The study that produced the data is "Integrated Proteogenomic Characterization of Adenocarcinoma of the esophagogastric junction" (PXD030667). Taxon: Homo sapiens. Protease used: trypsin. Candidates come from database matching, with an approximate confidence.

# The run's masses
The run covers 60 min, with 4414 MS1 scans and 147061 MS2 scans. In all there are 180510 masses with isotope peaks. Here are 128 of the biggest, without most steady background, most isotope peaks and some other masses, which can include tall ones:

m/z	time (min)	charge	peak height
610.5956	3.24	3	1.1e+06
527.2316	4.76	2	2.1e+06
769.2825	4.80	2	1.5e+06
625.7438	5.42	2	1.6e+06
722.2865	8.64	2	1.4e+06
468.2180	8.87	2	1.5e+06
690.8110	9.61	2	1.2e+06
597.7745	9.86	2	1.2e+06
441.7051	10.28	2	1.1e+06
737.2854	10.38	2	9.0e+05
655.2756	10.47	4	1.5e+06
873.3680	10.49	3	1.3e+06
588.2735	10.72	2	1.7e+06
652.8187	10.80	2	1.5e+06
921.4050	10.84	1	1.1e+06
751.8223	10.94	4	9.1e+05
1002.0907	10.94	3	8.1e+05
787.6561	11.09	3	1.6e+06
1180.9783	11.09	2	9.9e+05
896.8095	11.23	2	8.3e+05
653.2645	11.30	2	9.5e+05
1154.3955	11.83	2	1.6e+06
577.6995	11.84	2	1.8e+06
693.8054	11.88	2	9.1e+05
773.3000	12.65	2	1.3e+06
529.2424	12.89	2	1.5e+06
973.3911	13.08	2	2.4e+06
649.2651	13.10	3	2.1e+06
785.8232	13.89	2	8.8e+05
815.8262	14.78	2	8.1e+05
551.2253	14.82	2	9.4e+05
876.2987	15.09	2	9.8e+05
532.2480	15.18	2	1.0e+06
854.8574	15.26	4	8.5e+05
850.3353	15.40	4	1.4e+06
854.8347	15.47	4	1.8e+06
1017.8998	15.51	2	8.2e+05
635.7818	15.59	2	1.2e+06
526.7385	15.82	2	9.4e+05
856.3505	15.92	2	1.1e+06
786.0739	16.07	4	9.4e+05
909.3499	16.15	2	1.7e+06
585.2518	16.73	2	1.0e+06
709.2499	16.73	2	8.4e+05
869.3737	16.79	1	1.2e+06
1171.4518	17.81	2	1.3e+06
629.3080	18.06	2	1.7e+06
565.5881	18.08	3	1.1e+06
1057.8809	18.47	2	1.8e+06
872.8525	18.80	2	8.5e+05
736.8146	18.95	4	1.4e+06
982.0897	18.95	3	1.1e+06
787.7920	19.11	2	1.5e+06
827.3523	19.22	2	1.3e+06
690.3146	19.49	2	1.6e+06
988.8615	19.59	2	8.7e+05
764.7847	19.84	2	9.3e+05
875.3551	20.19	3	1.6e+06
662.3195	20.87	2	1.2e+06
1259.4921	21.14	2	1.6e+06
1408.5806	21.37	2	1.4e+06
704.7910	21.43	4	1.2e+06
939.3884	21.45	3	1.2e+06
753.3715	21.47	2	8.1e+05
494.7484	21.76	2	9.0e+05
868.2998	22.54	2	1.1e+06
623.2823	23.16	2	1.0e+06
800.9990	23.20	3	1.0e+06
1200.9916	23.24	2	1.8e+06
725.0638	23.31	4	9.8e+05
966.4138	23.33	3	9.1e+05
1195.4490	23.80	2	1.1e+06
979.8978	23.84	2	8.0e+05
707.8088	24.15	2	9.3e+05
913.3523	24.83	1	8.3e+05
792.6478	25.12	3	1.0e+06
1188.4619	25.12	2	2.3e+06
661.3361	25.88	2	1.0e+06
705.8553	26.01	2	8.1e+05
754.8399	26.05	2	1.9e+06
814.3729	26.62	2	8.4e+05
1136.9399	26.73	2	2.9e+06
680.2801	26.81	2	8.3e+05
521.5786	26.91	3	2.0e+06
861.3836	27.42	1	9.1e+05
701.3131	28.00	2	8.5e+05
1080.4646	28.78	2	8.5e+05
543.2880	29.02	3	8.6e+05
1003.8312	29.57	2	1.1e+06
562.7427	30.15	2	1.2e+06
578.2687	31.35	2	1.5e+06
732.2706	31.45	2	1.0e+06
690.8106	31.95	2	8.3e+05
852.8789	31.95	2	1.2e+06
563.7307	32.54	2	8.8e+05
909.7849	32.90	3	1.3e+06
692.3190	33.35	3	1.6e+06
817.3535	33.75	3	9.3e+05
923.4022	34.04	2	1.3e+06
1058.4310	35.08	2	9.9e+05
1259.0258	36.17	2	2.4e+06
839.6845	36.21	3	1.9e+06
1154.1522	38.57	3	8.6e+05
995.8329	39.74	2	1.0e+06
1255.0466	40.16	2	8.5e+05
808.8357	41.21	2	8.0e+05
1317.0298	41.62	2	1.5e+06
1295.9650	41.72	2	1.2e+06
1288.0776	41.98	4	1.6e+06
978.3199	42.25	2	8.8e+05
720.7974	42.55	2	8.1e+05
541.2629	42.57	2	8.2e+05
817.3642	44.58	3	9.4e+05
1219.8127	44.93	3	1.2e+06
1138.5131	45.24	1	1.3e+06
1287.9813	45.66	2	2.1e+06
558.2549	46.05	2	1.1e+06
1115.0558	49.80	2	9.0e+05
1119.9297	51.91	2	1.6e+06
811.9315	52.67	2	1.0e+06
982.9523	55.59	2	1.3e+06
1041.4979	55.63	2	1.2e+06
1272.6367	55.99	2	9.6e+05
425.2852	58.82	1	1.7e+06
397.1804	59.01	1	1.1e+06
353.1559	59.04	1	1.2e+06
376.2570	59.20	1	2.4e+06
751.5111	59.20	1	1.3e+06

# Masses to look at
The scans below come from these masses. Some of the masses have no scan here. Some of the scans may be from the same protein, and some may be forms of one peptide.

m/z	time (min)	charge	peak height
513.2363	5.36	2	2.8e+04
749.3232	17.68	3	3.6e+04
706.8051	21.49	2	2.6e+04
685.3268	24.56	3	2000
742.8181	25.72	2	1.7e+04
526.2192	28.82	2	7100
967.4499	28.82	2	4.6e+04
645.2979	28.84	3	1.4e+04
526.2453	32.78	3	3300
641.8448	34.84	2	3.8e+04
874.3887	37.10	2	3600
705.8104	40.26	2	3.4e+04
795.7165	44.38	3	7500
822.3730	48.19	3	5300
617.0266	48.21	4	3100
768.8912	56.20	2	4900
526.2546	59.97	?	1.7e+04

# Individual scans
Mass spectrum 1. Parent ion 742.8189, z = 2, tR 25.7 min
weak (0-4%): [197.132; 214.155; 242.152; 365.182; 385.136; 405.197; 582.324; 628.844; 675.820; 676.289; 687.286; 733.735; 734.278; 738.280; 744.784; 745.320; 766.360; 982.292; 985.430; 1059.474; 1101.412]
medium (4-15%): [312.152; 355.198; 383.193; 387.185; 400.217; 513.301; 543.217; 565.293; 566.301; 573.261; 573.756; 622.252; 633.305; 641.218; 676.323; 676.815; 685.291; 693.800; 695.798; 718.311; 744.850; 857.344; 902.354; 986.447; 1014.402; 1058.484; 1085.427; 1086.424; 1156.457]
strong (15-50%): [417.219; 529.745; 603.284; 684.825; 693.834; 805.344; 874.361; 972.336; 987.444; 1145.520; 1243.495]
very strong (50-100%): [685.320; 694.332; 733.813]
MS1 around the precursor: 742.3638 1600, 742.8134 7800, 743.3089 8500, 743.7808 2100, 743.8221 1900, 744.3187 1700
Annotated peaks:
y4+: 417.22
y6+: 603.28
y7+: 718.31
y8+: 805.34
y9+: 972.34
y10+: 1085.43
y10++: 543.22
y11+: 1156.46
y12+: 1243.50
y12++: 622.25
b2+: 242.15
b4+: 400.22
b5+: 513.30
y9-H3PO4+: 874.36
y10-H3PO4+: 987.44
y11-H3PO4+: 1058.48
y11-H3PO4++: 529.75
y12-H3PO4+: 1145.52
y12-H3PO4++: 573.26
b3-NH3+: 312.15
b4-NH3+: 383.19
b6-H3PO4+: 582.32
a2+: 214.16
precursor-H3PO4++: 693.83
precursor-H2O++: 733.81
precursor-H3PO4++ isotope: 694.33
y10+ isotope: 1086.42
Proposed peptide: QLSALS[Phospho]SDGEGQGR
Certainty: 99%

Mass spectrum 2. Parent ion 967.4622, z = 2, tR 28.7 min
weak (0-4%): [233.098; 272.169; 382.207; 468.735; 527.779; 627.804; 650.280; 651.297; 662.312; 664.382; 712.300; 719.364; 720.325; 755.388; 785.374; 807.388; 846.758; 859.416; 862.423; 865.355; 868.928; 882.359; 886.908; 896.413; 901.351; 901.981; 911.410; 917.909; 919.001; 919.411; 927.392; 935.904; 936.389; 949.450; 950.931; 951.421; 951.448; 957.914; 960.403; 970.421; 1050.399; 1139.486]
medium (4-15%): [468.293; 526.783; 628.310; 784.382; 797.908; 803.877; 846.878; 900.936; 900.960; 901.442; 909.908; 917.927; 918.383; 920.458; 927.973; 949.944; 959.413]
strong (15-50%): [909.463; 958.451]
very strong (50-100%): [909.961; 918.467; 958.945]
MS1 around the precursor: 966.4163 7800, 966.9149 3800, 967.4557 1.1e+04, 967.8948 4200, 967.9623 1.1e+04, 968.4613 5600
Annotated peaks:
y2+: 272.17
y4+: 468.29
y10++: 526.78
y12++: 627.80
y16++: 846.88
b8+: 882.36
y6-NH3+: 664.38
y13-H3PO4++: 662.31
y16-H3PO4++: 797.91
b4-H2O+: 382.21
b8-H3PO4+: 784.38
b10-H2O+: 1050.40
precursor-H3PO4++: 918.47
precursor-H2O++: 958.45
precursor-NH3++: 958.95
Proposed peptide: QLSALS[Phospho]SDGEGQGRPVPR
Certainty: 75%
Runners-up: QLSALSS[Phospho]DGEGQGRPVPR, 10%
These differ only in where the modification sits.

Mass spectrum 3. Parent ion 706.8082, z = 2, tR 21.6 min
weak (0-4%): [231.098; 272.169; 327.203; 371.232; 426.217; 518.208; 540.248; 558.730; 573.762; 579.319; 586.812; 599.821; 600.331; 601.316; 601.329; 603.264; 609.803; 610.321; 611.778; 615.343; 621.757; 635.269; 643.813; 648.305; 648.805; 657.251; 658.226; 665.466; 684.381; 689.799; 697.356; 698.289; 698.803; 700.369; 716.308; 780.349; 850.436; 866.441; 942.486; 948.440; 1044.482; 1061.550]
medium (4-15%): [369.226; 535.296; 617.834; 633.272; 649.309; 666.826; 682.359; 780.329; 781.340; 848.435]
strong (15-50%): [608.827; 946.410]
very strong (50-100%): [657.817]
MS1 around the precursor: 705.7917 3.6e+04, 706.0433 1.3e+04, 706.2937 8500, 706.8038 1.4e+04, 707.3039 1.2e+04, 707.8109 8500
Annotated peaks:
y2+: 272.17
y3+: 369.23
y5+: 633.27
y10++: 621.76
b7+: 780.35
y4-H2O+: 518.21
y5-H3PO4+: 535.30
y6-H3PO4+: 716.31
b7-H3PO4+: 682.36
b9-H3PO4+: 946.41
precursor-H3PO4++: 657.82
precursor-NH3++: 698.29
Proposed peptide: GLSGQRT[Phospho]PS[Phospho]PPR
Certainty: 70%
Runners-up: GLS[Phospho]GQRTPS[Phospho]PPR, 15%
These differ only in where the modification sits.

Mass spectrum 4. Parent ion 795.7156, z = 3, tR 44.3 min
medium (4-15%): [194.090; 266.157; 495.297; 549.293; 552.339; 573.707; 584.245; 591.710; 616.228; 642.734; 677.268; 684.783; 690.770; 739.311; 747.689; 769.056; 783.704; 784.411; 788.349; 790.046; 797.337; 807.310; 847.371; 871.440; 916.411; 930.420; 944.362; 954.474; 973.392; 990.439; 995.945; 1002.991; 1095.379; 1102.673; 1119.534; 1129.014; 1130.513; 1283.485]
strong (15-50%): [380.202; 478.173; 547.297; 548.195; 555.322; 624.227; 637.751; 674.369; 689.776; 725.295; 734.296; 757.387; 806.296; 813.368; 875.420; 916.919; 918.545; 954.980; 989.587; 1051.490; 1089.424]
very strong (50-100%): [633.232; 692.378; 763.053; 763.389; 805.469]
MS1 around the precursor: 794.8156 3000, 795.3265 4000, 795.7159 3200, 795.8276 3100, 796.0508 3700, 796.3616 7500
Annotated peaks:
y5+: 555.32
y6+: 692.38
y7+: 805.47
y8+: 918.55
y9+: 989.59
y9++: 495.30
y10+: 1102.67
y18++: 954.47
b4+: 478.17
b7+: 806.30
b10+: 1095.38
b10++: 548.20
b11++: 591.71
b12+: 1283.49
b14++: 734.30
b16++: 847.37
b20++: 1051.49
y2-H2O+: 266.16
y6-H2O+: 674.37
b4-H3PO4+: 380.20
b12-H2O++: 633.23
b13-H2O++: 689.78
b14-H2O++: 725.30
precursor-H3PO4+++: 763.05
precursor-NH3+++: 790.05
precursor-H3PO4+++ isotope: 763.39
Proposed peptide: RGPS[Phospho]PAC[Carbamidomethyl]SDSSTLALIHSALHK
Certainty: 99%

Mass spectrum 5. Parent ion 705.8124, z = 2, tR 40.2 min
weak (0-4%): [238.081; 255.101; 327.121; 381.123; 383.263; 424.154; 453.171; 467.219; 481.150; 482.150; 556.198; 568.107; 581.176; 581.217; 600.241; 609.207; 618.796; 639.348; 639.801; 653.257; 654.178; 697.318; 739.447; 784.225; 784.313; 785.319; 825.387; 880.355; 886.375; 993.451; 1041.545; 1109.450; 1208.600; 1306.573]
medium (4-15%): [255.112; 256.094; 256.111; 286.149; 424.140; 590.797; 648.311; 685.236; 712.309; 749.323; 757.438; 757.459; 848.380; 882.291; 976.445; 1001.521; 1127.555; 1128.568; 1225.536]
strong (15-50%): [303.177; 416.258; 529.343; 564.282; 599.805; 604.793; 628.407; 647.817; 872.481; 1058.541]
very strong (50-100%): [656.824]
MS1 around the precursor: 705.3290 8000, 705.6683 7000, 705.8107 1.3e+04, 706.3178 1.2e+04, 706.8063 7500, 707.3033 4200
Annotated peaks:
y3+: 303.18
y4+: 416.26
y5+: 529.34
y6+: 628.41
y7+: 757.46
y8+: 872.48
y9+: 1001.52
y10+: 1058.54
y11+: 1225.54
b6+: 654.18
b8+: 882.29
y3-NH3+: 286.15
y7-H2O+: 739.45
y11-H3PO4+: 1127.56
y11-H3PO4++: 564.28
y12-H3PO4++: 599.81
y12-H2O++: 639.80
b3-H3PO4+: 255.11
b6-H3PO4+: 556.20
b7-H3PO4+: 685.24
b8-H3PO4+: 784.31
precursor-H3PO4++: 656.82
internal VLLG: 383.26
Proposed peptide: NAS[Phospho]GEDEVLLGAR
Certainty: 99%

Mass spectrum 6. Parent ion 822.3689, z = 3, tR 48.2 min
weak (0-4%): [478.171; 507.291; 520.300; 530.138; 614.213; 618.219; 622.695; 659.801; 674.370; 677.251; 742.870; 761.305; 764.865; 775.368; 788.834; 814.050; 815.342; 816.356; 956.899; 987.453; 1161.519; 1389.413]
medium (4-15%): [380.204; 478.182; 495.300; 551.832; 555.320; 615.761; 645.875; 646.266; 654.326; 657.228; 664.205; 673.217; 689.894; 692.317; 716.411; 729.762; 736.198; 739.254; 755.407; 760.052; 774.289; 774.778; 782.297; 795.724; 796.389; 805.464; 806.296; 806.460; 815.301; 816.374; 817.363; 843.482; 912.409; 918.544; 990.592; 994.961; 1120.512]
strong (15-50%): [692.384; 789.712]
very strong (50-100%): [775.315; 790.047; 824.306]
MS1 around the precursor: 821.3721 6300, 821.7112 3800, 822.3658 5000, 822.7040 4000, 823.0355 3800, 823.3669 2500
Annotated peaks:
y5+: 555.32
y6+: 692.38
y7+: 805.46
y8+: 918.54
y9++: 495.30
y10++: 551.83
y12++: 645.88
b4+: 478.18
b6+: 646.27
b7+: 806.30
b14++: 774.29
y6-H2O+: 674.37
b4-H3PO4+: 380.20
b11-H2O++: 622.70
b12-H2O++: 673.22
b13-H2O++: 729.76
precursor-H3PO4+++: 789.71
precursor-H2O+++: 816.37
precursor-H3PO4+++ isotope: 790.05
Proposed peptide: RGPS[Phospho]PAC[Carbamidomethyl]SDS[Phospho]STLALIHSALHK
Certainty: 40%
Runners-up: RGPS[Phospho]PAC[Carbamidomethyl]S[Phospho]DSSTLALIHSALHK, 40%; RGPS[Phospho]PAC[Carbamidomethyl]SDSS[Phospho]TLALIHSALHK, 5%
These differ only in where the modification sits.

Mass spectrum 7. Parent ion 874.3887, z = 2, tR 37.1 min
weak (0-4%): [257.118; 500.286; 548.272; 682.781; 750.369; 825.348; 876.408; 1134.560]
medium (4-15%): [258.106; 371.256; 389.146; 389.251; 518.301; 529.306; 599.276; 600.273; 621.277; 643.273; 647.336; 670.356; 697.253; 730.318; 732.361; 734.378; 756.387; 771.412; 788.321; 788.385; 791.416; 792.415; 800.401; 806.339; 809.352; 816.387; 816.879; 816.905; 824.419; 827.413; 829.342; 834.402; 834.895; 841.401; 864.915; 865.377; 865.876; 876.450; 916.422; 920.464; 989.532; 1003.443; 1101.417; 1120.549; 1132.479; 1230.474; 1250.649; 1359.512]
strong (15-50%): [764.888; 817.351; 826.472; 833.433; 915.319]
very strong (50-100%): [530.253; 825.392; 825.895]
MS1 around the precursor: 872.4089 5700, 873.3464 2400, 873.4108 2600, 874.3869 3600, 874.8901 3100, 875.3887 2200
Annotated peaks:
y4+: 530.25
y5+: 697.25
y7+: 915.32
y9+: 1101.42
y10+: 1230.47
y11+: 1359.51
b3+: 389.25
b4+: 518.30
b5+: 647.34
b6+: 734.38
b7+: 833.43
b8+: 920.46
y5-H3PO4+: 599.28
y6-H3PO4+: 730.32
y7-H3PO4+: 817.35
y8-H3PO4+: 916.42
y9-H3PO4+: 1003.44
y10-H3PO4+: 1132.48
b4-H2O+: 500.29
precursor-H3PO4++: 825.39
precursor-H2O++: 865.38
precursor-NH3++: 865.88
precursor-H3PO4++ isotope: 825.90
Proposed peptide: KFLEESVSMS[Phospho]PEER
Certainty: 99%

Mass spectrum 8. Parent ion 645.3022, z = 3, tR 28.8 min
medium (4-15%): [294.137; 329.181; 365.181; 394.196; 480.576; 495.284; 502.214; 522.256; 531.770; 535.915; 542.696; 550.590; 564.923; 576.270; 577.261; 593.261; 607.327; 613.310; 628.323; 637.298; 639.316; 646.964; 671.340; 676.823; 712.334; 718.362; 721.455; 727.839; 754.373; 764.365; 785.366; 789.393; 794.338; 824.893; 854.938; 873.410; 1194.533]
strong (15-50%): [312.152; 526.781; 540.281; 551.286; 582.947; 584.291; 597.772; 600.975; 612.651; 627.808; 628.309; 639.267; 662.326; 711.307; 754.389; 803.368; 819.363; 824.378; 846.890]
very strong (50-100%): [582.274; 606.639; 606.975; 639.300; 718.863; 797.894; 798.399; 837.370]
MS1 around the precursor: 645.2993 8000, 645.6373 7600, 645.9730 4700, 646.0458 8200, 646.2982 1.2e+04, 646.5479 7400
Annotated peaks:
y10++: 526.78
y11++: 584.29
y12++: 627.81
y13++: 711.31
y15++: 803.37
y15+++: 535.92
y16++: 846.89
y16+++: 564.92
b3+: 329.18
y13-H3PO4++: 662.33
y14-H3PO4++: 718.86
y15-H3PO4++: 754.39
y16-H3PO4++: 797.89
b3-NH3+: 312.15
b5-H2O+: 495.28
precursor-H3PO4+++: 612.65
precursor-H2O+++: 639.30
y12++ isotope: 628.31
y16-H3PO4++ isotope: 798.40
Proposed peptide: QLSALS[Phospho]SDGEGQGRPVPR
Certainty: 90%

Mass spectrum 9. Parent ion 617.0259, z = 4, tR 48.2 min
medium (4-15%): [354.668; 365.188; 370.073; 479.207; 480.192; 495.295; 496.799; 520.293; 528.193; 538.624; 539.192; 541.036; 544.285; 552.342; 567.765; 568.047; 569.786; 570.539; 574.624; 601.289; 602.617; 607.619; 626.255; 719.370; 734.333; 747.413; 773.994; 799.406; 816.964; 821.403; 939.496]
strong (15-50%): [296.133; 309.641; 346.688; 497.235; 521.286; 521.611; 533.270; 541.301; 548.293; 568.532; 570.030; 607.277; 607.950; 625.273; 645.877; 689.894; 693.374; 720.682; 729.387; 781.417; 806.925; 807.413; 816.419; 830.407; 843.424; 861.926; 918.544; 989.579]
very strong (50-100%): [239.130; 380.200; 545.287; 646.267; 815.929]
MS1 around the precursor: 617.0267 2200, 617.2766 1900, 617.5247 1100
Against scan 4, this peptide measures about 79.95 Da heavier. The peaks in common include scan 4's y8+, y9+ and y9++.
Annotated peaks:
y6++: 346.69
y8+: 918.54
y9+: 989.58
y9++: 495.30
y12++: 645.88
y13++: 729.39
y15++: 830.41
y16+++: 607.28
b6+: 646.27
y15-H3PO4++: 781.42
y15-H2O++: 821.40
b4-H3PO4+: 380.20
b5-H3PO4++: 239.13
b6-H3PO4+: 548.29
b7-H3PO4++: 354.67
b10-H3PO4++: 539.19
internal HSA: 296.13
Proposed peptide: RGPS[Phospho]PAC[Carbamidomethyl]SDS[Phospho]STLALIHSALHK
Certainty: 50%
Runners-up: RGPS[Phospho]PAC[Carbamidomethyl]S[Phospho]DSSTLALIHSALHK, 35%
These differ only in where the modification sits.

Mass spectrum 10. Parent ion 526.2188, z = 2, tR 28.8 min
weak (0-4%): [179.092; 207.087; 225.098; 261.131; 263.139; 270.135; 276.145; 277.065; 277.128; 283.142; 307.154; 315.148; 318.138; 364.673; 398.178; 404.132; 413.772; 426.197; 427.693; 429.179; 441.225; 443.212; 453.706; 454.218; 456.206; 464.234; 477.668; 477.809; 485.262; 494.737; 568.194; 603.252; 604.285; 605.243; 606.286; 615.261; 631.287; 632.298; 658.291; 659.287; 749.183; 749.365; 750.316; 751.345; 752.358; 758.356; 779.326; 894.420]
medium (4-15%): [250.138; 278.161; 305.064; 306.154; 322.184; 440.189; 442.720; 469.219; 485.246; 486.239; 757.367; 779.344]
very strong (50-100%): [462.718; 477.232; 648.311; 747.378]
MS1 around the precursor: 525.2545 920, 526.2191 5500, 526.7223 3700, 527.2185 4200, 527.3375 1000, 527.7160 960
Annotated peaks:
y2+: 322.18
y3+: 485.25
y4+: 648.31
y5+: 747.38
y6++: 442.72
b2+: 305.06
b3+: 404.13
y4-NH3+: 631.29
b2-H3PO4+: 207.09
b3-H3PO4+: 306.15
b4-H3PO4+: 469.22
b6-H3PO4+: 779.34
a2+: 277.07
precursor-H3PO4++: 477.23
internal VY: 263.14
internal VYY: 426.20
Proposed peptide: S[Phospho]HVYYFR
Certainty: 99%

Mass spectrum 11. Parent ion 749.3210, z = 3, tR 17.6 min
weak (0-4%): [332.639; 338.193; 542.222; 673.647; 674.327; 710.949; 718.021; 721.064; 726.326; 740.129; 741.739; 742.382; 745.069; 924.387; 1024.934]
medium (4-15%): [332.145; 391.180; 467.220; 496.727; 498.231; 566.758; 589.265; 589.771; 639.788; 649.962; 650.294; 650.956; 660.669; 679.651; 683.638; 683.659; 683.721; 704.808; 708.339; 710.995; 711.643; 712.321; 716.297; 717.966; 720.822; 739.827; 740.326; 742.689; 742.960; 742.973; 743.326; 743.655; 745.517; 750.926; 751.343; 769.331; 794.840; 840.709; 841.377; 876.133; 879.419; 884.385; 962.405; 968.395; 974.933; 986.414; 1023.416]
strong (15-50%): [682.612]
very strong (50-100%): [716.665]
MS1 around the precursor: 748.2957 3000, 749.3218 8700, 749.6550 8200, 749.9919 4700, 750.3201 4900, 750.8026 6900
Annotated peaks:
y3+: 391.18
y8+: 968.40
y18++: 1023.42
y19+++: 716.30
b4+: 467.22
b9++: 496.73
b11++: 589.27
b12++: 639.79
b14++: 739.83
y16-H3PO4++: 841.38
b7-H2O+: 708.34
b17-H3PO4++: 879.42
precursor-H3PO4+++: 716.67
precursor-H2O+++: 743.33
precursor-NH3+++: 743.66
Proposed peptide: VTHETSAHEGQTEAPS[Phospho]IDEK
Certainty: 90%

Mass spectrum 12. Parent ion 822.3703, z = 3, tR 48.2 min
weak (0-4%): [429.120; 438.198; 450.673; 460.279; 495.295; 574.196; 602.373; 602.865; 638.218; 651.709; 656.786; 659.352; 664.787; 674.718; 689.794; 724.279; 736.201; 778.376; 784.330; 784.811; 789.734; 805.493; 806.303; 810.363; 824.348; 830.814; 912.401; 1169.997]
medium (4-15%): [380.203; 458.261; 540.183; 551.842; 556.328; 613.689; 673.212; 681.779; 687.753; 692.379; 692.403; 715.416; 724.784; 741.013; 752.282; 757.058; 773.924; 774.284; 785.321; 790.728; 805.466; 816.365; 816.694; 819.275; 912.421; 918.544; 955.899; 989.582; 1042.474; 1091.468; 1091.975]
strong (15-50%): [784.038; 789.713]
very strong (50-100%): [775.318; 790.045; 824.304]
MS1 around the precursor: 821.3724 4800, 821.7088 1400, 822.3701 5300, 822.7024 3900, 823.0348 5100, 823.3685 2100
Annotated peaks:
y6+: 692.38
y7+: 805.47
y8+: 918.54
y9+: 989.58
y9++: 495.30
y10++: 551.84
y11++: 602.37
b7+: 806.30
b14++: 774.28
b15++: 830.81
b17++: 955.90
b20++: 1091.47
b4-H3PO4+: 380.20
b12-H2O++: 673.21
b20-H3PO4++: 1042.47
precursor-H3PO4+++: 789.71
precursor-H2O+++: 816.37
precursor-NH3+++: 816.69
precursor-H3PO4+++ isotope: 790.05
b20++ isotope: 1091.98
Proposed peptide: RGPS[Phospho]PAC[Carbamidomethyl]S[Phospho]DSSTLALIHSALHK
Certainty: 30%
Runners-up: RGPS[Phospho]PAC[Carbamidomethyl]SDS[Phospho]STLALIHSALHK, 30%; RGPS[Phospho]PAC[Carbamidomethyl]SDSS[Phospho]TLALIHSALHK, 20%; RGPS[Phospho]PAC[Carbamidomethyl]SDSST[Phospho]LALIHSALHK, 5%
These differ only in where the modification sits.

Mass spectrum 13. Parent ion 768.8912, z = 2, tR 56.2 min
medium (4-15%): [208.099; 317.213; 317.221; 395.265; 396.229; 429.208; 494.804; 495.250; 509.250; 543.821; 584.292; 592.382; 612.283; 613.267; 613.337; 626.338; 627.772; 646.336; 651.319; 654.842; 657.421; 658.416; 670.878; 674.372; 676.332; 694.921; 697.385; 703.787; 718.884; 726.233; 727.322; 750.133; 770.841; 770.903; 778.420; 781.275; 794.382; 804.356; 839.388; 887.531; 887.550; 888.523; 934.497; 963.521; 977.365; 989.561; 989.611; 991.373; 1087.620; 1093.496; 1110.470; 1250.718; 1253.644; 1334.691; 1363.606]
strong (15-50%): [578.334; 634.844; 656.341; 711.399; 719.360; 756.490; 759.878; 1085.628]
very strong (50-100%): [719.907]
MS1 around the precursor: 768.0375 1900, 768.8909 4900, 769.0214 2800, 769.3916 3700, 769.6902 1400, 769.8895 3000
Annotated peaks:
y3+: 317.22
y6+: 657.42
y7+: 756.49
y8+: 887.53
y9++: 494.80
y10+: 1085.63
y13++: 719.36
b7+: 781.28
y12-H3PO4++: 634.84
b9-NH3+: 977.37
precursor-H3PO4++: 719.91
precursor-H2O++: 759.88
internal PTMVNL: 656.34
Proposed peptide: VANS[Phospho]PTMVNLLLGK
Certainty: 99%

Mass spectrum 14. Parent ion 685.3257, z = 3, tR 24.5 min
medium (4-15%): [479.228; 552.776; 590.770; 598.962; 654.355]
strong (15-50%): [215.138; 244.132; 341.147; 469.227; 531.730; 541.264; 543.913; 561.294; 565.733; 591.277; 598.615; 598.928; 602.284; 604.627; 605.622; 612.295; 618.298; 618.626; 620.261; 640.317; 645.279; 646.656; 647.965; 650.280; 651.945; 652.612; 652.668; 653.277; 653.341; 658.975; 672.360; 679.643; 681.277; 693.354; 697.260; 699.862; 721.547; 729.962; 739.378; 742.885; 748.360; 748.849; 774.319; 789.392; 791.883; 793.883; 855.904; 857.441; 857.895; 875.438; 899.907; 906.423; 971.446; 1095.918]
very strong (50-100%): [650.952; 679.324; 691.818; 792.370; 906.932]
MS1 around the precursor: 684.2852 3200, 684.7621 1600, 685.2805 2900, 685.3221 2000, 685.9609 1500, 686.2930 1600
Annotated peaks:
y8+: 875.44
y12++: 691.82
y13++: 748.36
y14++: 791.88
y15++: 855.90
y16++: 906.42
b6+: 672.36
y8-H2O+: 857.44
y10-H2O++: 590.77
y14-H3PO4++: 742.89
b5-H2O+: 541.26
b6-H2O+: 654.36
a2+: 215.14
precursor-H3PO4+++: 652.67
precursor-H2O+++: 679.32
precursor-NH3+++: 679.64
y10-H2O++ isotope: 591.28
y16++ isotope: 906.93
Proposed peptide: LETQSLPSRS[Phospho]PPGTPNHR
Certainty: 70%
Runners-up: LETQSLPS[Phospho]RSPPGTPNHR, 15%
These differ only in where the modification sits.

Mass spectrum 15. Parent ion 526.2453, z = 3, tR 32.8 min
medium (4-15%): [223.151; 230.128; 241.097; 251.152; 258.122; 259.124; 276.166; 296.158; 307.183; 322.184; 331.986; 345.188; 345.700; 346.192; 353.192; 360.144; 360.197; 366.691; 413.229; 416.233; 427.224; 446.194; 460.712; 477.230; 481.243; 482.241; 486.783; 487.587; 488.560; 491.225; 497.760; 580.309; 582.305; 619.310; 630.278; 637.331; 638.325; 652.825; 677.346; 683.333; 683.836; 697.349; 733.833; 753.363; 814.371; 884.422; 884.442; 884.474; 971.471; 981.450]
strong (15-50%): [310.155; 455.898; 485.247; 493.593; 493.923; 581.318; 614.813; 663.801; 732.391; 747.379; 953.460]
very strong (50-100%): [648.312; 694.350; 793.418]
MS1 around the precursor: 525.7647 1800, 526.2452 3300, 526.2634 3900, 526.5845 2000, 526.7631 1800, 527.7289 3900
Compared with scan 10, this peptide measures about 525.29 Da heavier. Recurring here: scan 10's y2+, y3+, y4+ and y5+.
Annotated peaks:
y2+: 322.18
y3+: 485.25
y4+: 648.31
y5+: 747.38
y6+: 884.44
y9++: 663.80
y10+++: 488.56
b2+: 251.15
y7-H3PO4+: 953.46
y7-H3PO4++: 477.23
y9-H3PO4++: 614.81
y10-H3PO4++: 683.33
b6-H3PO4+: 732.39
b7-H3PO4++: 416.23
b8-H3PO4++: 497.76
b10-H3PO4++: 652.83
a2+: 223.15
precursor-H3PO4+++: 493.59
internal HFK: 413.23
precursor-H3PO4+++ isotope: 493.92
y10-H3PO4++ isotope: 683.84
Proposed peptide: LHFKS[Phospho]HVYYFR
Certainty: 99%
Likely also present: AWVGGVGNYK, 2+, precursor 525.77. Ions: b2+ 258.12, y5+ 580.31, y6+ 637.33, y7+ 694.35, y8+ 793.42

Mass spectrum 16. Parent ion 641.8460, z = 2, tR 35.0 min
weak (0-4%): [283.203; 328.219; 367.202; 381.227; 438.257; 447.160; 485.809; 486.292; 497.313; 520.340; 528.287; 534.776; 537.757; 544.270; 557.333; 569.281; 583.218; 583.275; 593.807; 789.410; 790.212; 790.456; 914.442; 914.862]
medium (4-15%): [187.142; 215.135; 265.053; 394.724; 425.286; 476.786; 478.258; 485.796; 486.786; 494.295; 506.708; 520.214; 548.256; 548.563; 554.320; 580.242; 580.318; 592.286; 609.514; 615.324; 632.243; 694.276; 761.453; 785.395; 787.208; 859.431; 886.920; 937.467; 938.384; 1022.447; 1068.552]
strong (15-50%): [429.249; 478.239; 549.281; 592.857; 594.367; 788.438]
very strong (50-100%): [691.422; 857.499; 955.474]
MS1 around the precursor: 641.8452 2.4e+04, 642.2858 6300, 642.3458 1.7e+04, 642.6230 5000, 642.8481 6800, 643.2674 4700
Annotated peaks:
y4+: 497.31
y5+: 594.37
y6+: 691.42
y8+: 955.47
y8++: 478.24
y9+: 1068.55
y9++: 534.78
b2+: 215.14
b3+: 328.22
b5+: 592.29
y8-H3PO4+: 857.50
y8-H2O+: 937.47
y8-H3PO4++: 429.25
y9-H3PO4++: 485.80
b5-H3PO4+: 494.30
a2+: 187.14
precursor-H3PO4++: 592.86
Proposed peptide: TLIPS[Phospho]PPPRPK
Certainty: 99%

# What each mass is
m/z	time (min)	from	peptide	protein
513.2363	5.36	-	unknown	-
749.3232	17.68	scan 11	VTHETSAHEGQTEAPS[Phospho]IDEK	UCHL3
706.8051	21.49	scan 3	GLSGQRT[Phospho]PS[Phospho]PPR (site uncertain)	CROCC
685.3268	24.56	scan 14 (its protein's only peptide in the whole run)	LETQSLPSRS[Phospho]PPGTPNHR (site uncertain)	PTPN4 (rests on one peptide)
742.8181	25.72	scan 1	QLSALS[Phospho]SDGEGQGR	ABCC3
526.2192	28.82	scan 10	S[Phospho]HVYYFR	FARP1
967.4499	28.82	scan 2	QLSALS[Phospho]SDGEGQGRPVPR (site uncertain)	ABCC3
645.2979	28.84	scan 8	QLSALS[Phospho]SDGEGQGRPVPR	ABCC3
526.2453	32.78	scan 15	LHFKS[Phospho]HVYYFR	FARP1
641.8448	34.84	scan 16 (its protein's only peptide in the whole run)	TLIPS[Phospho]PPPRPK	GGA3 (rests on one peptide)
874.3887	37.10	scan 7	KFLEESVSMS[Phospho]PEER	UCHL3
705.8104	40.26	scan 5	NAS[Phospho]GEDEVLLGAR	ABCC3
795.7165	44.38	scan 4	RGPS[Phospho]PAC[Carbamidomethyl]SDSSTLALIHSALHK	CROCC
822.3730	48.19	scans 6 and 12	RGPS[Phospho]PAC[Carbamidomethyl]SDS[Phospho]STLALIHSALHK (site uncertain)	CROCC
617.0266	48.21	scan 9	RGPS[Phospho]PAC[Carbamidomethyl]SDS[Phospho]STLALIHSALHK (site uncertain)	CROCC
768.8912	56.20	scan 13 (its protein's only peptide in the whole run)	VANS[Phospho]PTMVNLLLGK	ANKRD11 (rests on one peptide)
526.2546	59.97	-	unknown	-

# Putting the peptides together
- Scans 1, 2, 5 and 8: 3 peptides of ATP-binding cassette sub-family C member 3 (ABCC3, O15438). These scans cover residues 279-291 and 906-923 of its 1527 residues.
- Scans 3, 4, 6, 9 and 12: 2 peptides of Rootletin (CROCC, Q5TZA2). These scans cover residues 486-497 and 509-530 of its 2017 residues.
- Scans 7 and 11: 2 peptides of Ubiquitin carboxyl-terminal hydrolase isozyme L3 (UCHL3, P15374). These scans cover residues 121-134 and 146-165 of its 230 residues.
- Scans 10 and 15: 2 peptides of FERM, ARHGEF and pleckstrin domain-containing protein 1 (FARP1, Q9Y4F1). These scans cover residues 1000-1010 of its 1045 residues.